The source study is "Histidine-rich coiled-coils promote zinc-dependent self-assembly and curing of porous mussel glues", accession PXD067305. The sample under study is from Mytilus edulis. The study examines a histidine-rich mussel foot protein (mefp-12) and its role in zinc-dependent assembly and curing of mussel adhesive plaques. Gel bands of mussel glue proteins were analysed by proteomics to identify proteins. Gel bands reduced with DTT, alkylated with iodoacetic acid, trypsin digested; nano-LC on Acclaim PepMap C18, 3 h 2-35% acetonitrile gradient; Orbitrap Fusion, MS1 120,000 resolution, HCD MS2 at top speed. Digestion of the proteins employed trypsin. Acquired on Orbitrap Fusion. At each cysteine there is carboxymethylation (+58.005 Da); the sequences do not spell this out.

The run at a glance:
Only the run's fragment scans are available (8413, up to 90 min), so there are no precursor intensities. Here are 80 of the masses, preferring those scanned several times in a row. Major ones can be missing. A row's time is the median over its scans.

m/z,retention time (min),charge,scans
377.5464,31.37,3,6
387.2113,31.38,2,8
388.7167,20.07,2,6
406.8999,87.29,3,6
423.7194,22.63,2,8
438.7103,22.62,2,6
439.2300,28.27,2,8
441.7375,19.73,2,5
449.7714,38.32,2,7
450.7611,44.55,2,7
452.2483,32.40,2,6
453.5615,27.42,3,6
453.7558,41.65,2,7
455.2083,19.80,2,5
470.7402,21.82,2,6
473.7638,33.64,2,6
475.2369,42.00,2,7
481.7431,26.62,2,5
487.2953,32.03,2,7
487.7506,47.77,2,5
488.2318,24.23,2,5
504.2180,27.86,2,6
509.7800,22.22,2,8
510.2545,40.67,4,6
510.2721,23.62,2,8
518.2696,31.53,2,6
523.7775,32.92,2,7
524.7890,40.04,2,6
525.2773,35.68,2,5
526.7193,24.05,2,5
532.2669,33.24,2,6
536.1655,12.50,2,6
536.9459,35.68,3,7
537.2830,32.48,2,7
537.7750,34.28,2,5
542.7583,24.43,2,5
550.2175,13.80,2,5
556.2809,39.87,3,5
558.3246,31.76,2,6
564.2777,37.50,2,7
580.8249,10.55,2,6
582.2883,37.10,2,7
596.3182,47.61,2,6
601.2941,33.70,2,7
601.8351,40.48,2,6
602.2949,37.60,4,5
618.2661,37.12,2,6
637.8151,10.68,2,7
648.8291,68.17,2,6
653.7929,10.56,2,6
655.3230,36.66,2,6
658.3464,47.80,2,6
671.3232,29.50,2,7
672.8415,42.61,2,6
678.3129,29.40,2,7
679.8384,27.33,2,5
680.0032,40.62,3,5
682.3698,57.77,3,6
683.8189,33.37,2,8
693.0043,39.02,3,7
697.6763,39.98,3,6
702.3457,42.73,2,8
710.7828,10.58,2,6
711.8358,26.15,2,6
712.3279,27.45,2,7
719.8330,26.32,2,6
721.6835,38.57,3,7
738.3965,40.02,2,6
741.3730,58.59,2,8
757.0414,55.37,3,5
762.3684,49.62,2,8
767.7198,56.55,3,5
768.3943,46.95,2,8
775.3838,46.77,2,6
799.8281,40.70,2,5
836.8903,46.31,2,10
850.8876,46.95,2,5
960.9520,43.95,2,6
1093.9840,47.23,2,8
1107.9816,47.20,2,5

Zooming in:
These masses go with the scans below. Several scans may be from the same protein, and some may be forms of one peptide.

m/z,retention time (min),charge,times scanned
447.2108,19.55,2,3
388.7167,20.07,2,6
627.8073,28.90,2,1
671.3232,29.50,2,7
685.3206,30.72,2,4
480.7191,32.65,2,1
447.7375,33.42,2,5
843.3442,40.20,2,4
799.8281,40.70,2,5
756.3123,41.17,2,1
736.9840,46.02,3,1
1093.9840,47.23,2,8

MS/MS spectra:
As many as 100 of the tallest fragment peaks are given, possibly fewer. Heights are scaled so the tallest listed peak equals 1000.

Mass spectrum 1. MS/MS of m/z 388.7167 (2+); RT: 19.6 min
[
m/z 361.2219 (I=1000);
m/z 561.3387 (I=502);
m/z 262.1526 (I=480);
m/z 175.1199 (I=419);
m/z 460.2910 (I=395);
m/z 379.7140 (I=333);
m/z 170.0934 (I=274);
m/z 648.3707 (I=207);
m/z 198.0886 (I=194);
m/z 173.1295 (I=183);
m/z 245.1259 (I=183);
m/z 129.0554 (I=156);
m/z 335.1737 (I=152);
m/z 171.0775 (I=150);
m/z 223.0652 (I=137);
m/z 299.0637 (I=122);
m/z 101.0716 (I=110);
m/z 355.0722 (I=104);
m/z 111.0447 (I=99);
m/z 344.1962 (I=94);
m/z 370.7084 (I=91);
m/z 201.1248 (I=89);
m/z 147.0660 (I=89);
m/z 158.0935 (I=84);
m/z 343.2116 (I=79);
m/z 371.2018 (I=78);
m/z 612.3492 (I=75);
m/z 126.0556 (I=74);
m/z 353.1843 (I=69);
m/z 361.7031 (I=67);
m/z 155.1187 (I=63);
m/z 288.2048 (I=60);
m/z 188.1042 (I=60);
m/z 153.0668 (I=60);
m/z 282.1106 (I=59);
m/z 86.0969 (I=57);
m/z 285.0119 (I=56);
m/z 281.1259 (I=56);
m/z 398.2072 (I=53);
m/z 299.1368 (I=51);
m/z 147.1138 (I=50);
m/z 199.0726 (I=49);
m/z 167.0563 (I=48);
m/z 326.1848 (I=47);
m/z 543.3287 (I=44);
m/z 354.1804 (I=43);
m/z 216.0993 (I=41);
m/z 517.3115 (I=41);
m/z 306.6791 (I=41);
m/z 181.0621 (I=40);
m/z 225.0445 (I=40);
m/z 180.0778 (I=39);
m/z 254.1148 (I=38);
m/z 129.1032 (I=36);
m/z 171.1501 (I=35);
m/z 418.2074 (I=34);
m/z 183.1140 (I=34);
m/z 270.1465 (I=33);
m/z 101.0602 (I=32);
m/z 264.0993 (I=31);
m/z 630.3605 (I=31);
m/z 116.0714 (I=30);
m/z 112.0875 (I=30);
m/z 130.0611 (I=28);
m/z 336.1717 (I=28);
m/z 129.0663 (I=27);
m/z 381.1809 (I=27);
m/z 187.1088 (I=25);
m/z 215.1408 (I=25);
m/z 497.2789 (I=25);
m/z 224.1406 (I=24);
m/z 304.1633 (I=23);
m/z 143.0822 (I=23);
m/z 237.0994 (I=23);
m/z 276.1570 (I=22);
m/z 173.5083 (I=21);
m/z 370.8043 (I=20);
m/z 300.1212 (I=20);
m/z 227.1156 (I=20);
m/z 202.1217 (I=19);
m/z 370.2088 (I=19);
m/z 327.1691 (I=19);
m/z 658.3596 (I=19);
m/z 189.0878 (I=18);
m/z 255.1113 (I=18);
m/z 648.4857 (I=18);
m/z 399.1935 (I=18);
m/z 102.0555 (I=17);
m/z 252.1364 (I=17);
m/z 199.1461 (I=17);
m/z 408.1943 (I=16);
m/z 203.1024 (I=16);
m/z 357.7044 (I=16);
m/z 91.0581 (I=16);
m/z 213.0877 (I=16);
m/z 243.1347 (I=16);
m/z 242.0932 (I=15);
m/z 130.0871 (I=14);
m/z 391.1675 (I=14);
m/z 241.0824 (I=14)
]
Ion assignments:
* 175.1199 = y1
* 262.1526 = y2
* 361.2219 = y3
* 460.2910 = y4
* 561.3387 = y5
* 648.3707 = y6
* 216.0993 = b2
* 158.0935 = y1-NH3
* 245.1259 = y2-NH3
* 343.2116 = y3-H2O
* 344.1962 = y3-NH3
* 543.3287 = y5-H2O
* 630.3605 = y6-H2O
* 198.0886 = b2-H2O
* 199.0726 = b2-NH3
* 299.1368 = b3-H2O
* 300.1212 = b3-NH3
* 398.2072 = b4-H2O
* 399.1935 = b4-NH3
* 497.2789 = b5-H2O
* 101.0716 = a1
* 188.1042 = a2
* 379.7140 = precursor-H2O²⁺
* 171.0775 = int(ST-H2O)
* 171.1501 = int(VV-CO)
* 173.1295 = int(TV-CO)
* 183.1140 = int(TV-H2O)
* 187.1088 = int(VS)
* 189.0878 = int(ST)
* 199.1461 = int(VV)
* 201.1248 = int(TV)
* 112.0875 = Imm-R-NH3
Leading candidate: QSTVVSR
Certainty: secure, 99%

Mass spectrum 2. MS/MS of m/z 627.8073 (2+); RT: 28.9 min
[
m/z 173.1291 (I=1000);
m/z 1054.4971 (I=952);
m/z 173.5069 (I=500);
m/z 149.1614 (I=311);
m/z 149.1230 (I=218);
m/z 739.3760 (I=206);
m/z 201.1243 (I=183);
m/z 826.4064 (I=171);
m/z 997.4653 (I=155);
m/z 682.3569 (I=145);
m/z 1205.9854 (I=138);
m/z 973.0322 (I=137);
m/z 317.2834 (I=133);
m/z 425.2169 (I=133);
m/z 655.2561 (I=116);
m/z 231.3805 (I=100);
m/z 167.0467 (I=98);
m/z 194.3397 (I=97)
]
Ion assignments:
* 425.2169 = y3
* 682.3569 = y6
* 739.3760 = y7
* 826.4064 = y8
* 997.4653 = y11
* 1054.4971 = y12
* 201.1243 = b2
* 173.1291 = a2
Leading candidate: SIGGGGSGGTVYSR
Certainty: probable, 90%

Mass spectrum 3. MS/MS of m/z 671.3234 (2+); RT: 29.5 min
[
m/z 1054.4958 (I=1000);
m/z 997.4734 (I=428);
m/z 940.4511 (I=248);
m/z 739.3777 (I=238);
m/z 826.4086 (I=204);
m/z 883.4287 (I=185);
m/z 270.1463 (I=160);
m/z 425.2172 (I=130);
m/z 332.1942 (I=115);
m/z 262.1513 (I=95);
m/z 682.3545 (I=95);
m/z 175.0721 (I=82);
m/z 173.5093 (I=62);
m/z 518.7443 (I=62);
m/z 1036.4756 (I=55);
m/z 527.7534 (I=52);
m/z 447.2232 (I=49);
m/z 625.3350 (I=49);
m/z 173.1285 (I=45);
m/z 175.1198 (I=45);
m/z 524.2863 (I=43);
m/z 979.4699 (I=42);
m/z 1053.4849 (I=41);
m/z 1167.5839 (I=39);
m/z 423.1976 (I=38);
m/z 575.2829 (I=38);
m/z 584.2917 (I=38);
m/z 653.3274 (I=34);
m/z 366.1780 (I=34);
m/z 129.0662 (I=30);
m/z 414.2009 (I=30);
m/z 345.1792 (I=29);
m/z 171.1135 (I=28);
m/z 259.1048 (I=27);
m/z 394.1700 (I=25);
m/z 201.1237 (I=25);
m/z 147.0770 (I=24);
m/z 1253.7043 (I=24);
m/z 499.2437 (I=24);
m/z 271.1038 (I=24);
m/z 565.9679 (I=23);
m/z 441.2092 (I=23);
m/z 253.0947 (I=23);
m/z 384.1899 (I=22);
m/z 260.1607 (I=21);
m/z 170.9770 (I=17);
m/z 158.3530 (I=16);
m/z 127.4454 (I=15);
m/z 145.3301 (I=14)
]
Relative to scan 2, the neutral mass is about 87.03 Da heavier. Recurring here: scan 2's y3, y6, y7, y8, y11 and y12.
Ion assignments:
* 175.1198 = y1
* 262.1513 = y2
* 425.2172 = y3
* 524.2863 = y4
* 625.3350 = y5
* 682.3545 = y6
* 739.3777 = y7
* 826.4086 = y8
* 883.4287 = y9
* 940.4511 = y10
* 997.4734 = y11
* 499.2437 = y11²⁺
* 1054.4958 = y12
* 527.7534 = y12²⁺
* 1167.5839 = y13
* 584.2917 = y13²⁺
* 175.0721 = b2
* 345.1792 = b4
* 979.4699 = y11-H2O
* 1036.4756 = y12-H2O
* 518.7443 = y12-H2O²⁺
* 575.2829 = y13-H2O²⁺
* 270.1463 = b3-H2O
* 384.1899 = b5-H2O
* 441.2092 = b6-H2O
* 147.0770 = a2
* 260.1607 = a3
* 171.1135 = int(IG)
* 173.1285 = int(SI-CO)
* 201.1237 = int(SI)
* 259.1048 = int(GGGS)
Leading candidate: SSIGGGGSGGTVYSR
Certainty: secure, 99%

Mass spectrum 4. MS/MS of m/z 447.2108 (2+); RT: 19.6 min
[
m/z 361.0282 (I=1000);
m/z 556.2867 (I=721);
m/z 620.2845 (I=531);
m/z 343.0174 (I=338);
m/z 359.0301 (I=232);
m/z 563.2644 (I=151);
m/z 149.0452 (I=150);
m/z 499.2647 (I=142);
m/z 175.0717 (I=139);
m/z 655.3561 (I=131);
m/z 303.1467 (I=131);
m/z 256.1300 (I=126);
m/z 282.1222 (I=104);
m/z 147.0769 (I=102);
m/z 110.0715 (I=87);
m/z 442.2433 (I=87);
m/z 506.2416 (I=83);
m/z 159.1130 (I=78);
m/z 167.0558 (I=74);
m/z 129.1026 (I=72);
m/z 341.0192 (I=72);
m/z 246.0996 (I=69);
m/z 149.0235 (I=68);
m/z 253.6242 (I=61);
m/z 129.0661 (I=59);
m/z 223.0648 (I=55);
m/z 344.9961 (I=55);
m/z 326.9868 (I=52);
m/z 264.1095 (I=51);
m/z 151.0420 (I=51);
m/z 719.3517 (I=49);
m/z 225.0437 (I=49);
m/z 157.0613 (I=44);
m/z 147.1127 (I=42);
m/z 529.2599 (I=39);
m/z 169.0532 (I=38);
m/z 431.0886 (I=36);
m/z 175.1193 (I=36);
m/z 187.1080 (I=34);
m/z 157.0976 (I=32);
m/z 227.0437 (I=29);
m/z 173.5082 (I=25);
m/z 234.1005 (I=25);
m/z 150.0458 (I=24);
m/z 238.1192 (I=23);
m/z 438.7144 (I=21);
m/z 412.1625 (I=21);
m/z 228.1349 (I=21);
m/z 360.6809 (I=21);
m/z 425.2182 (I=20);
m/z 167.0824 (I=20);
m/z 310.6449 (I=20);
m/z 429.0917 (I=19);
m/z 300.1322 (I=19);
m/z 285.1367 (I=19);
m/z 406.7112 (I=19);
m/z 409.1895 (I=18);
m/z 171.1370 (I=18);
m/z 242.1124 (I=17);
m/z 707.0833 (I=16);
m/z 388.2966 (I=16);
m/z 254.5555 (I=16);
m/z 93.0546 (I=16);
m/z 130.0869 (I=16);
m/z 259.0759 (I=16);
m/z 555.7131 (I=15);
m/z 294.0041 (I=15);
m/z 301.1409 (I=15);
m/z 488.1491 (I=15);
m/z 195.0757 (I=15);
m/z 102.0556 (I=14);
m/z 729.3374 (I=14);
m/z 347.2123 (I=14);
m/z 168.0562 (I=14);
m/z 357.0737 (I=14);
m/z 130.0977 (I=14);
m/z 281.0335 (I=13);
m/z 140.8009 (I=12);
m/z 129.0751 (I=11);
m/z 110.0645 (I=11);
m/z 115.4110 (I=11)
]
Ion assignments:
* 175.1193 = y1
* 409.1895 = y3
* 506.2416 = y4
* 253.6242 = y4²⁺
* 563.2644 = y5
* 620.2845 = y6
* 310.6449 = y6²⁺
* 719.3517 = y7
* 175.0717 = b2
* 442.2433 = y4-CH4SO
* 499.2647 = y5-CH4SO
* 556.2867 = y6-CH4SO
* 655.3561 = y7-CH4SO
* 157.0613 = b2-H2O
* 256.1300 = b3-H2O
* 147.0769 = a2
* 242.1124 = int(GPS)
Leading candidate: SSVGGPSM(ox)R
Certainty: probable, 90%

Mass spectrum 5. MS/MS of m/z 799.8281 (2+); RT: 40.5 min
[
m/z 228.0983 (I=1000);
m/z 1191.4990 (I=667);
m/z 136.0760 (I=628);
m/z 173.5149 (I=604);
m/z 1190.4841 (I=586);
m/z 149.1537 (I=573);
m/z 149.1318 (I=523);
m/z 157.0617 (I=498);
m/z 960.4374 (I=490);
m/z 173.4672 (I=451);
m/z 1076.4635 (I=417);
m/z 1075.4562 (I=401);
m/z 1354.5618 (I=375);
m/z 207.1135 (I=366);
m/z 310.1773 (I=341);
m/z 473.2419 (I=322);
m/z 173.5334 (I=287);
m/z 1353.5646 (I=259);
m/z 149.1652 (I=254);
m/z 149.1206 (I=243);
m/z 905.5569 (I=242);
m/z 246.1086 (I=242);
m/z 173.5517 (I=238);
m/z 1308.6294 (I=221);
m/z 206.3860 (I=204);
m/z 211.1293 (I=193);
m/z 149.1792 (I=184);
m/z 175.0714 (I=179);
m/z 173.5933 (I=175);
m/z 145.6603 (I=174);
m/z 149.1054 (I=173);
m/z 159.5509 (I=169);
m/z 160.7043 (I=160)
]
Ion assignments:
* 310.1773 = y2
* 473.2419 = y3
* 960.4374 = y8
* 1075.4562 = y9
* 1190.4841 = y10
* 1353.5646 = y11
* 175.0714 = b2
* 246.1086 = b3
* 157.0617 = b2-H2O
* 228.0983 = b3-H2O
* 136.0760 = Imm-Y
* 1076.4635 = y9 isotope
* 1354.5618 = y11 isotope
Leading candidate: SSAYDDGDDSIYYK
Certainty: secure, 99%

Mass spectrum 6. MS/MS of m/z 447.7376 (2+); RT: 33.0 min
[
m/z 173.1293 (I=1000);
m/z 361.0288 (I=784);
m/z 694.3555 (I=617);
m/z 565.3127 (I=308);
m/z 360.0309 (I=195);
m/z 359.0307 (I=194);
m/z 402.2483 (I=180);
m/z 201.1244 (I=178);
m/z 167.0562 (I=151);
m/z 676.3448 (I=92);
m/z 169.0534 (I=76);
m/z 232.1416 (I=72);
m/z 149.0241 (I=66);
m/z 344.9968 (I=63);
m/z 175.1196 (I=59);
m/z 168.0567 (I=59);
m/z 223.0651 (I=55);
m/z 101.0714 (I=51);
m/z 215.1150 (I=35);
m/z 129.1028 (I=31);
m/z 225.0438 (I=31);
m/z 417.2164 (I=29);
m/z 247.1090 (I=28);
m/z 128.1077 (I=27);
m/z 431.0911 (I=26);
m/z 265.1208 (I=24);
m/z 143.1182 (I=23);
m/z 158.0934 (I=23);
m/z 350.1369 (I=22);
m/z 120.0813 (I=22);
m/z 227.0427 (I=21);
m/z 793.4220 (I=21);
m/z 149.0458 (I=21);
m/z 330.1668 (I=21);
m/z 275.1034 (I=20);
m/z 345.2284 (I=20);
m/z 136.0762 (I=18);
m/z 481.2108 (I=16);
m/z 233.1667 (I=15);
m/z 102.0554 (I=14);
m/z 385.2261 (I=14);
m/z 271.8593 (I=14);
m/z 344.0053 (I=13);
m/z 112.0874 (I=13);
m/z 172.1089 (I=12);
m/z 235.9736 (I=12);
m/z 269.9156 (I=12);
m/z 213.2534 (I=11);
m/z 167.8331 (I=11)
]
Ion assignments:
* 175.1196 = y1
* 232.1416 = y2
* 345.2284 = y3
* 402.2483 = y4
* 565.3127 = y5
* 694.3555 = y6
* 793.4220 = y7
* 201.1244 = b2
* 330.1668 = b3
* 158.0934 = y1-NH3
* 215.1150 = y2-NH3
* 676.3448 = y6-H2O
* 173.1293 = a2
* 350.1369 = int(EYG)
* 102.0554 = Imm-E
* 112.0874 = Imm-R-NH3
* 136.0762 = Imm-Y
Leading candidate: TVEYGIGR
Certainty: secure, 99%

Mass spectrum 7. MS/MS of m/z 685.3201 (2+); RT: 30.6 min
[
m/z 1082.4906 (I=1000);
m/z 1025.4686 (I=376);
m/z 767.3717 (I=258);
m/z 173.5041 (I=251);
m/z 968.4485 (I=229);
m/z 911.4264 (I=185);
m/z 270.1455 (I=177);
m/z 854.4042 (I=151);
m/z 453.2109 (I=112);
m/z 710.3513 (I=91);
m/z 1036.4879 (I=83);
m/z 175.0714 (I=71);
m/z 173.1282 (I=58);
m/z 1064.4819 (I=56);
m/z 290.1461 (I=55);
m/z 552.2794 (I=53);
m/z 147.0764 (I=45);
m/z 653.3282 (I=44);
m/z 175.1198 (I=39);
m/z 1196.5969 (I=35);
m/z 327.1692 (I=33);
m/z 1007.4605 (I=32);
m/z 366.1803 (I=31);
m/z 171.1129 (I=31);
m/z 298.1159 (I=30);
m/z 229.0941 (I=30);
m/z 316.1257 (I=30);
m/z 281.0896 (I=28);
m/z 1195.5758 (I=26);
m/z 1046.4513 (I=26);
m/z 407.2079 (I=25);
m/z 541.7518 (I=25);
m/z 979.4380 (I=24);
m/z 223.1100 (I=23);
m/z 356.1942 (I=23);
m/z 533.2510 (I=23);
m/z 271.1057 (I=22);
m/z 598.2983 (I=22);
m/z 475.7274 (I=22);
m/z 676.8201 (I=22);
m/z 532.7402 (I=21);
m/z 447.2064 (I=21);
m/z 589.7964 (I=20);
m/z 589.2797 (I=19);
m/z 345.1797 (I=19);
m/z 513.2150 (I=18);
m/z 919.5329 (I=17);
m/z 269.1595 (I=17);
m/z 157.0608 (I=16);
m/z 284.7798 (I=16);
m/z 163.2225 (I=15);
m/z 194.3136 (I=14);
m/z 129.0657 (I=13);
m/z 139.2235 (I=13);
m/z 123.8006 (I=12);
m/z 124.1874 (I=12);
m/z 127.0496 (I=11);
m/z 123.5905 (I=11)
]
Compared with scan 3, this peptide measures about 27.99 Da heavier. The peaks in common include that scan's b2, b4 and y1. Shifted by that mass: scan 3's y2 to 290.1461, y3 to 453.2109, y4 to 552.2794, y5 to 653.3282, y6 to 710.3513.
Ion assignments:
* 175.1198 = y1
* 290.1461 = y2
* 453.2109 = y3
* 552.2794 = y4
* 653.3282 = y5
* 710.3513 = y6
* 767.3717 = y7
* 854.4042 = y8
* 911.4264 = y9
* 968.4485 = y10
* 1025.4686 = y11
* 1082.4906 = y12
* 541.7518 = y12²⁺
* 1195.5758 = y13
* 175.0714 = b2
* 345.1797 = b4
* 447.2064 = y9-H2O²⁺
* 475.7274 = y10-H2O²⁺
* 1007.4605 = y11-H2O
* 1064.4819 = y12-H2O
* 532.7402 = y12-H2O²⁺
* 157.0608 = b2-H2O
* 270.1455 = b3-H2O
* 327.1692 = b4-H2O
* 147.0764 = a2
* 171.1129 = int(IG)
* 229.0941 = int(GGGG)
Leading candidate: SSIGGGGSGGTVYS(fo)R
Certainty: probable, 90%

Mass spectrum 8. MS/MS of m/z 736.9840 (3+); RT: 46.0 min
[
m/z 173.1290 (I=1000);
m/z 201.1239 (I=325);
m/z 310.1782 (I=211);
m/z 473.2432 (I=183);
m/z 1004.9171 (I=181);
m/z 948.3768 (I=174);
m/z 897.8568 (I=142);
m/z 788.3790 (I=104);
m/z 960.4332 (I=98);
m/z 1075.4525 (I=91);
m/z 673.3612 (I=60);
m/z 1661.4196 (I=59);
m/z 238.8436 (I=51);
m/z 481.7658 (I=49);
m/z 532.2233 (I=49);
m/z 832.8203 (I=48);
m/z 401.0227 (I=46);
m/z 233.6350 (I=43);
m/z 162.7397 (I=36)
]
Ion assignments:
* 310.1782 = y2
* 473.2432 = y3
* 673.3612 = y5
* 788.3790 = y6
* 960.4332 = y8
* 1075.4525 = y9
* 897.8568 = y16²⁺
* 948.3768 = y17²⁺
* 1004.9171 = y18²⁺
* 201.1239 = b2
* 173.1290 = a2
Leading candidate: TVITSSSSAYDDGDDSIYYK with a sodium ion in place of a proton (+21.982 Da) (unlocalised)
Certainty: uncertain, 40%

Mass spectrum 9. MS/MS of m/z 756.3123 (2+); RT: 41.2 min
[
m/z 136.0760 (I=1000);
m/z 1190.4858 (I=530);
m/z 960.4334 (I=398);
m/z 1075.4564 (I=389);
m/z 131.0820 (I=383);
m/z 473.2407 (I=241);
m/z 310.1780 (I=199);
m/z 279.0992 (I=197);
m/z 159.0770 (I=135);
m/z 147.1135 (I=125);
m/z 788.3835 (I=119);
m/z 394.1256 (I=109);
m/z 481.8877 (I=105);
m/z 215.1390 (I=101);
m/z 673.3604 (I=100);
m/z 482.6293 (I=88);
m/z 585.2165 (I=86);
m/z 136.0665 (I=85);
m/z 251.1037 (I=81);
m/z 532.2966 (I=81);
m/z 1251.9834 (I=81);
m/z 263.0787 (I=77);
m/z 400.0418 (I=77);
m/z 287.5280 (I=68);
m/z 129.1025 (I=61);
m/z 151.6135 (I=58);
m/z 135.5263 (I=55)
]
Compared with scan 5, this peptide measures about 87.03 Da lighter. Shared peaks include scan 5's y2, y3, y8, y9 and y10. Moved by the same mass: that scan's b3 to 159.0770 (b2 here).
Ion assignments:
* 147.1135 = y1
* 310.1780 = y2
* 473.2407 = y3
* 673.3604 = y5
* 788.3835 = y6
* 960.4334 = y8
* 1075.4564 = y9
* 1190.4858 = y10
* 159.0770 = b2
* 129.1025 = y1-H2O
* 131.0820 = a2
* 251.1037 = int(YD-CO)
* 279.0992 = int(YD)
* 394.1256 = int(YDD)
* 136.0760 = Imm-Y
Leading candidate: SAYDDGDDSIYYK
Certainty: secure, 99%

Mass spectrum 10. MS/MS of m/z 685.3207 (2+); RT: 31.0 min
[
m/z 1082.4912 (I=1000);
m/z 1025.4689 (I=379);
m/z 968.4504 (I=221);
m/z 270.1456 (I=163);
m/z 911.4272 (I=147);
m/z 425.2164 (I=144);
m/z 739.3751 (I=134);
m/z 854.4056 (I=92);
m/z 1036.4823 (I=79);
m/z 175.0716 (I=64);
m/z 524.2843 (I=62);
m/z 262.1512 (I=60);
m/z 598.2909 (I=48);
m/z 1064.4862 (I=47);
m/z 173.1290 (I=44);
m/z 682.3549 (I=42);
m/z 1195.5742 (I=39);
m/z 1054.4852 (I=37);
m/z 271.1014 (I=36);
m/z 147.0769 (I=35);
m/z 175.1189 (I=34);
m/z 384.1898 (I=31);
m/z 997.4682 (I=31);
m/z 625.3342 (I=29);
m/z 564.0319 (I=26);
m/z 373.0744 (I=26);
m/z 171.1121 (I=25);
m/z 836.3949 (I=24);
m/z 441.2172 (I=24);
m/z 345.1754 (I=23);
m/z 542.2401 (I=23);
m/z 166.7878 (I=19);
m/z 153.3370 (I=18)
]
Same precursor as scan 7 and at about the same time. A modification may sit on another residue here, which would move the fragments between the two sites. The peaks in common include that scan's b4, y1, y8, y9, y10, y11, y12 and y13.
Ion assignments:
* 175.1189 = y1
* 262.1512 = y2
* 425.2164 = y3
* 524.2843 = y4
* 625.3342 = y5
* 682.3549 = y6
* 739.3751 = y7
* 854.4056 = y8
* 911.4272 = y9
* 968.4504 = y10
* 1025.4689 = y11
* 1082.4912 = y12
* 1195.5742 = y13
* 598.2909 = y13²⁺
* 175.0716 = b2
* 345.1754 = b4
* 836.3949 = y8-H2O
* 1064.4862 = y12-H2O
* 270.1456 = b3-H2O
* 384.1898 = b5-H2O
* 441.2172 = b6-H2O
* 147.0769 = a2
* 171.1121 = int(IG)
Leading candidate: SSIGGGGS(fo)GGTVYSR
Certainty: probable, 90%

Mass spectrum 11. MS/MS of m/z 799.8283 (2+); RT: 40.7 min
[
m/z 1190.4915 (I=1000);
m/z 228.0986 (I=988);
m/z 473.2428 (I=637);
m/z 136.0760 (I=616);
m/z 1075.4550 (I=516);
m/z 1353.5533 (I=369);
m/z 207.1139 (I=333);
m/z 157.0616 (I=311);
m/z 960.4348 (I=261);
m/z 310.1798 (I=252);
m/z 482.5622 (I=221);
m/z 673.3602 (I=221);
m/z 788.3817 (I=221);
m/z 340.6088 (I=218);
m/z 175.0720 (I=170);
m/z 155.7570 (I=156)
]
Same precursor as scan 5 and at about the same time. Shared peaks include that scan's b2, y2, y3, y8, y9, y10 and y11.
Ion assignments:
* 310.1798 = y2
* 473.2428 = y3
* 673.3602 = y5
* 788.3817 = y6
* 960.4348 = y8
* 1075.4550 = y9
* 1190.4915 = y10
* 1353.5533 = y11
* 175.0720 = b2
* 157.0616 = b2-H2O
* 228.0986 = b3-H2O
* 136.0760 = Imm-Y
Leading candidate: SSAYDDGDDSIYYK
Certainty: secure, 99%

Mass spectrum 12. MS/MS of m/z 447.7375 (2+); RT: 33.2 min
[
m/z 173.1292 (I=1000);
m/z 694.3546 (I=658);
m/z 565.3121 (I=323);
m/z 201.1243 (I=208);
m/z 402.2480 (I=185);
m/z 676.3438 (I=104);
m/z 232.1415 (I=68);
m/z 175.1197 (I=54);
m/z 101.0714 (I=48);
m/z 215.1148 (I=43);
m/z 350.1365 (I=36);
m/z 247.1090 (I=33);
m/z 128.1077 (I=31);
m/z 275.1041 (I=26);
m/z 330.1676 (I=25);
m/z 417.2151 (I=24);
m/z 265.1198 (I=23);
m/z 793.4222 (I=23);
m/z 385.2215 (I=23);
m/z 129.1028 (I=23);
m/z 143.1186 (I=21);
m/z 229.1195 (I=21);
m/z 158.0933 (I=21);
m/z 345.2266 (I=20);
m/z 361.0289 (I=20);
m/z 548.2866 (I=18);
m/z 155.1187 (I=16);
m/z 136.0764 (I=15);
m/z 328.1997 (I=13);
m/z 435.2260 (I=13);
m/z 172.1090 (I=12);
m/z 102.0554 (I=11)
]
The same precursor as scan 6 and at about the same time. Shared peaks include scan 6's b3, y1, y2, y3, y4, y5, y6 and y7.
Ion assignments:
* 175.1197 = y1
* 232.1415 = y2
* 345.2266 = y3
* 402.2480 = y4
* 565.3121 = y5
* 694.3546 = y6
* 793.4222 = y7
* 201.1243 = b2
* 330.1676 = b3
* 158.0933 = y1-NH3
* 215.1148 = y2-NH3
* 328.1997 = y3-NH3
* 385.2215 = y4-NH3
* 548.2866 = y5-NH3
* 676.3438 = y6-H2O
* 173.1292 = a2
* 229.1195 = int(VE)
* 350.1365 = int(EYG)
* 102.0554 = Imm-E
* 136.0764 = Imm-Y
Leading candidate: TVEYGIGR
Certainty: secure, 99%

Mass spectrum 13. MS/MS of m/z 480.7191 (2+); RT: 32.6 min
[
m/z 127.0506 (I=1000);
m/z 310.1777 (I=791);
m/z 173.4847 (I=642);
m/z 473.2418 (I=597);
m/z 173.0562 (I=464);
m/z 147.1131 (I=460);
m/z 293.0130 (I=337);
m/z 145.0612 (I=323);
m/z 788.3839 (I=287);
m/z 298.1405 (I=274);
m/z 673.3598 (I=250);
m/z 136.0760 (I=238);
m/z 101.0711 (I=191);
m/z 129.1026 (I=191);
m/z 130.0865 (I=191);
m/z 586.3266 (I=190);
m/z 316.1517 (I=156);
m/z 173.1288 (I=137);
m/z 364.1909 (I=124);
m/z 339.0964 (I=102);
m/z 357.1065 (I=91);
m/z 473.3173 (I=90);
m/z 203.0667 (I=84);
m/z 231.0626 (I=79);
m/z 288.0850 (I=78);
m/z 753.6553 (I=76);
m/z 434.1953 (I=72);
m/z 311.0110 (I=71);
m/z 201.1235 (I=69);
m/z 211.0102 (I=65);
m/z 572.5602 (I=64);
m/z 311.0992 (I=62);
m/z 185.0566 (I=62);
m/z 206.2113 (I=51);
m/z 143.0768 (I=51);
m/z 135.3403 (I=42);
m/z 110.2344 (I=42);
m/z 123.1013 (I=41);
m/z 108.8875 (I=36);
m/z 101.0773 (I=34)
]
Compared with scan 9, the neutral mass is about 551.19 Da lighter. The peaks in common include that scan's y1, y2, y3, y5 and y6.
Ion assignments:
* 147.1131 = y1
* 310.1777 = y2
* 473.2418 = y3
* 586.3266 = y4
* 673.3598 = y5
* 788.3839 = y6
* 173.0562 = b2
* 288.0850 = b3
* 129.1026 = y1-H2O
* 130.0865 = y1-NH3
* 357.1065 = b4-H2O
* 145.0612 = a2
* 173.1288 = int(SI-CO)
* 185.0566 = int(DS-H2O)
* 201.1235 = int(SI)
* 203.0667 = int(DS)
* 231.0626 = int(DD)
* 298.1405 = int(DSI-H2O)
* 316.1517 = int(DSI)
* 364.1909 = int(SIY)
* 136.0760 = Imm-Y
Leading candidate: GDDSIYYK
Certainty: secure, 99%

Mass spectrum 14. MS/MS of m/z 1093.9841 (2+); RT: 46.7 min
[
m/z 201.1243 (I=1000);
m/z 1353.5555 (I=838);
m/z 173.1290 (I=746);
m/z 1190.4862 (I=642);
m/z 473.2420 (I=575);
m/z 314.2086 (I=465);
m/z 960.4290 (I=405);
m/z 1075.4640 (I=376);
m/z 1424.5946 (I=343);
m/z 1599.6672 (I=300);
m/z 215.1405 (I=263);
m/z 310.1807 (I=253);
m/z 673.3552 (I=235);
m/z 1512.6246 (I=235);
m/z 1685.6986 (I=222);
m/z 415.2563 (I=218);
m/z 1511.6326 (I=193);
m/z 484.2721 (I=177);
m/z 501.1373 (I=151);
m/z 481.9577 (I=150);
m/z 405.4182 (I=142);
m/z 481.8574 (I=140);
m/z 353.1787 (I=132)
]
Against scan 11, this peptide measures about 588.31 Da heavier. The peaks in common include that scan's y2, y3, y5, y8, y9, y10 and y11.
Ion assignments:
* 310.1807 = y2
* 473.2420 = y3
* 673.3552 = y5
* 960.4290 = y8
* 1075.4640 = y9
* 1190.4862 = y10
* 1353.5555 = y11
* 1424.5946 = y12
* 1511.6326 = y13
* 1685.6986 = y15
* 201.1243 = b2
* 314.2086 = b3
* 415.2563 = b4
* 484.2721 = b5-H2O
* 173.1290 = a2
* 215.1405 = int(IT)
* 1512.6246 = y13 isotope
Leading candidate: TVITSSSSAYDDGDDSIYYK
Certainty: secure, 99%

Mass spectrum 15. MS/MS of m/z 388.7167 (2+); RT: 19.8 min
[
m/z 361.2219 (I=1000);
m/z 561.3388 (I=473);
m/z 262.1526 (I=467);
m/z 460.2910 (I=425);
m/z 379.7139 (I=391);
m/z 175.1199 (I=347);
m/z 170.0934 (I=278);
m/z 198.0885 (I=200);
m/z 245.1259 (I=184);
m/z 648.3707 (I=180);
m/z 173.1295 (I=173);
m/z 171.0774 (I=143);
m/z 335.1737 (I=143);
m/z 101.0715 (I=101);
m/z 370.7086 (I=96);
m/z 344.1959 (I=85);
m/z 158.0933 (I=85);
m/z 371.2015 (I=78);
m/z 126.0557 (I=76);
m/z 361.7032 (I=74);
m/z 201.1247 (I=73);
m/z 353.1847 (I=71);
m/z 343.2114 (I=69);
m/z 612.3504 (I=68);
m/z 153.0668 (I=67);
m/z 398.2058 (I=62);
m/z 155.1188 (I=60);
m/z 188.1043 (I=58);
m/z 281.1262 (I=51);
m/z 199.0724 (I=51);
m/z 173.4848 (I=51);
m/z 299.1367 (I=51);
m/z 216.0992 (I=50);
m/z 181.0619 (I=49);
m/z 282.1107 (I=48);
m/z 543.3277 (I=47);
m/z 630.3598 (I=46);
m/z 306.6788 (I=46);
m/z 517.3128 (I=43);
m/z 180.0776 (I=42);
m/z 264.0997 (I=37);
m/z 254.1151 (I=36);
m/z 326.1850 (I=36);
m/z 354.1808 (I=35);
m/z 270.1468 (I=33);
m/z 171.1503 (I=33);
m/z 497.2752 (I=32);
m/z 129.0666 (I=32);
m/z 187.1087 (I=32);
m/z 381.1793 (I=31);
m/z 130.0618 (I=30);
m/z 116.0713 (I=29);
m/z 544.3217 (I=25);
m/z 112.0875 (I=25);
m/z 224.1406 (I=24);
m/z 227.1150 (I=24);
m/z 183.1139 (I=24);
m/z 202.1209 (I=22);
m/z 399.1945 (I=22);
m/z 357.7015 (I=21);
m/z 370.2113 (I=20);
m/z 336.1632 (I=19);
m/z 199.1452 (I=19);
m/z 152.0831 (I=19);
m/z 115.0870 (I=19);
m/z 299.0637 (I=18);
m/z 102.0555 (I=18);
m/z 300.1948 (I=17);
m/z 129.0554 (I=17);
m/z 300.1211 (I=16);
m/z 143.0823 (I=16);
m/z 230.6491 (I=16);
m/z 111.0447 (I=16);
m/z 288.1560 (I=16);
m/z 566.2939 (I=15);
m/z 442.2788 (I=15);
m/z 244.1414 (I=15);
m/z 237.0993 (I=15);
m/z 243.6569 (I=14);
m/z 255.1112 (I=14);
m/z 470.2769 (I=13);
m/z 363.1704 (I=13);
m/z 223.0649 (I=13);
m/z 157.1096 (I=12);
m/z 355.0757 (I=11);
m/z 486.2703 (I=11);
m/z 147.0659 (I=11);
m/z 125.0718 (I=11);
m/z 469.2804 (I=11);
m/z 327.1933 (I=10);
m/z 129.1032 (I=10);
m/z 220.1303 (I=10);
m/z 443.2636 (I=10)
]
Same precursor as scan 1 and at about the same time. The peaks in common include scan 1's b2, y1, y2, y3, y4, y5 and y6.
Ion assignments:
* 175.1199 = y1
* 262.1526 = y2
* 361.2219 = y3
* 460.2910 = y4
* 230.6491 = y4²⁺
* 561.3388 = y5
* 648.3707 = y6
* 216.0992 = b2
* 157.1096 = y1-H2O
* 158.0933 = y1-NH3
* 244.1414 = y2-H2O
* 245.1259 = y2-NH3
* 343.2114 = y3-H2O
* 344.1959 = y3-NH3
* 442.2788 = y4-H2O
* 443.2636 = y4-NH3
* 543.3277 = y5-H2O
* 630.3598 = y6-H2O
* 198.0885 = b2-H2O
* 199.0724 = b2-NH3
* 299.1367 = b3-H2O
* 300.1211 = b3-NH3
* 398.2058 = b4-H2O
* 399.1945 = b4-NH3
* 497.2752 = b5-H2O
* 101.0715 = a1
* 188.1043 = a2
* 379.7139 = precursor-H2O²⁺
* 171.1503 = int(VV-CO)
* 173.1295 = int(TV-CO)
* 183.1139 = int(TV-H2O)
* 187.1087 = int(VS)
* 199.1452 = int(VV)
* 201.1247 = int(TV)
* 270.1468 = int(STV-H2O)
* 288.1560 = int(STV)
* 300.1948 = int(TVV)
* 112.0875 = Imm-R-NH3
Leading candidate: QSTVVSR
Certainty: secure, 99%

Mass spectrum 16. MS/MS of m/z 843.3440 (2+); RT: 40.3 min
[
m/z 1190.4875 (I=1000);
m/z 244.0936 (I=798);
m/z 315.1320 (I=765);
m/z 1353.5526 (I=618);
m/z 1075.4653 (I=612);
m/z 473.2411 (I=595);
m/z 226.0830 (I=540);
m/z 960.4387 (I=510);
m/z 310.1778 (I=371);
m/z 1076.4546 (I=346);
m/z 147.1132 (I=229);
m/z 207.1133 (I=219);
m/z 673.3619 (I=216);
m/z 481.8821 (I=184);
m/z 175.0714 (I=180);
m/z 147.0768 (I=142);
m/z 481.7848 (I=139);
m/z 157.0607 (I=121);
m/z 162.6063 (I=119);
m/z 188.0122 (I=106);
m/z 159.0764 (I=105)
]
Relative to scan 11, the neutral mass is about 87.03 Da heavier. Recurring here: scan 11's b2, y2, y3, y5, y8, y9, y10 and y11.
Ion assignments:
* 147.1132 = y1
* 310.1778 = y2
* 473.2411 = y3
* 673.3619 = y5
* 960.4387 = y8
* 1075.4653 = y9
* 1190.4875 = y10
* 1353.5526 = y11
* 175.0714 = b2
* 157.0607 = b2-H2O
* 244.0936 = b3-H2O
* 315.1320 = b4-H2O
* 147.0768 = a2
* 159.0764 = int(SA)
Leading candidate: SSSAYDDGDDSIYYK
Certainty: secure, 99%

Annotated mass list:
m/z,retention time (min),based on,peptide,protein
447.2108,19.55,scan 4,SSVGGPSM(ox)R,Uncharacterized protein (A0A8S3TQ41)
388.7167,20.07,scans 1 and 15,QSTVVSR,Uncharacterized protein (A0A8S3TQ41)
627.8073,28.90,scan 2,SIGGGGSGGTVYSR,Uncharacterized protein (A0A8S3TQ41)
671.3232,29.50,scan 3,SSIGGGGSGGTVYSR,Uncharacterized protein (A0A8S3TQ41)
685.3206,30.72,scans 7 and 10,SSIGGGGS(fo)GGTVYSR,Uncharacterized protein (A0A8S3TQ41)
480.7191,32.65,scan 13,GDDSIYYK,Uncharacterized protein (A0A8S3TQ41)
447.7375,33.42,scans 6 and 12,TVEYGIGR,Uncharacterized protein (A0A8S3TQ41)
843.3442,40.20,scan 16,SSSAYDDGDDSIYYK,Uncharacterized protein (A0A8S3TQ41)
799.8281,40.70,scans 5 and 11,SSAYDDGDDSIYYK,Uncharacterized protein (A0A8S3TQ41)
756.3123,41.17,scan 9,SAYDDGDDSIYYK,Uncharacterized protein (A0A8S3TQ41)
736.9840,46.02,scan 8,"TVITSSSSAYDDGDDSIYYK and a sodium ion in place of a proton (+21.982 Da), position not fixed by the fragments (only a guess)","Uncharacterized protein (A0A8S3TQ41), if the peptide is right"
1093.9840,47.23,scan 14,TVITSSSSAYDDGDDSIYYK,Uncharacterized protein (A0A8S3TQ41)

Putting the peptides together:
- Scans 1, 2, 3, 4, 5, 6, 7, 9, 10, 11, 12, 13, 14, 15 and 16: 10 peptides of Uncharacterized protein (MEDL_48358, A0A8S3TQ41). These scans cover residues 13-32 and 39-77 of its 1320 residues. Scan 8 may belong here too.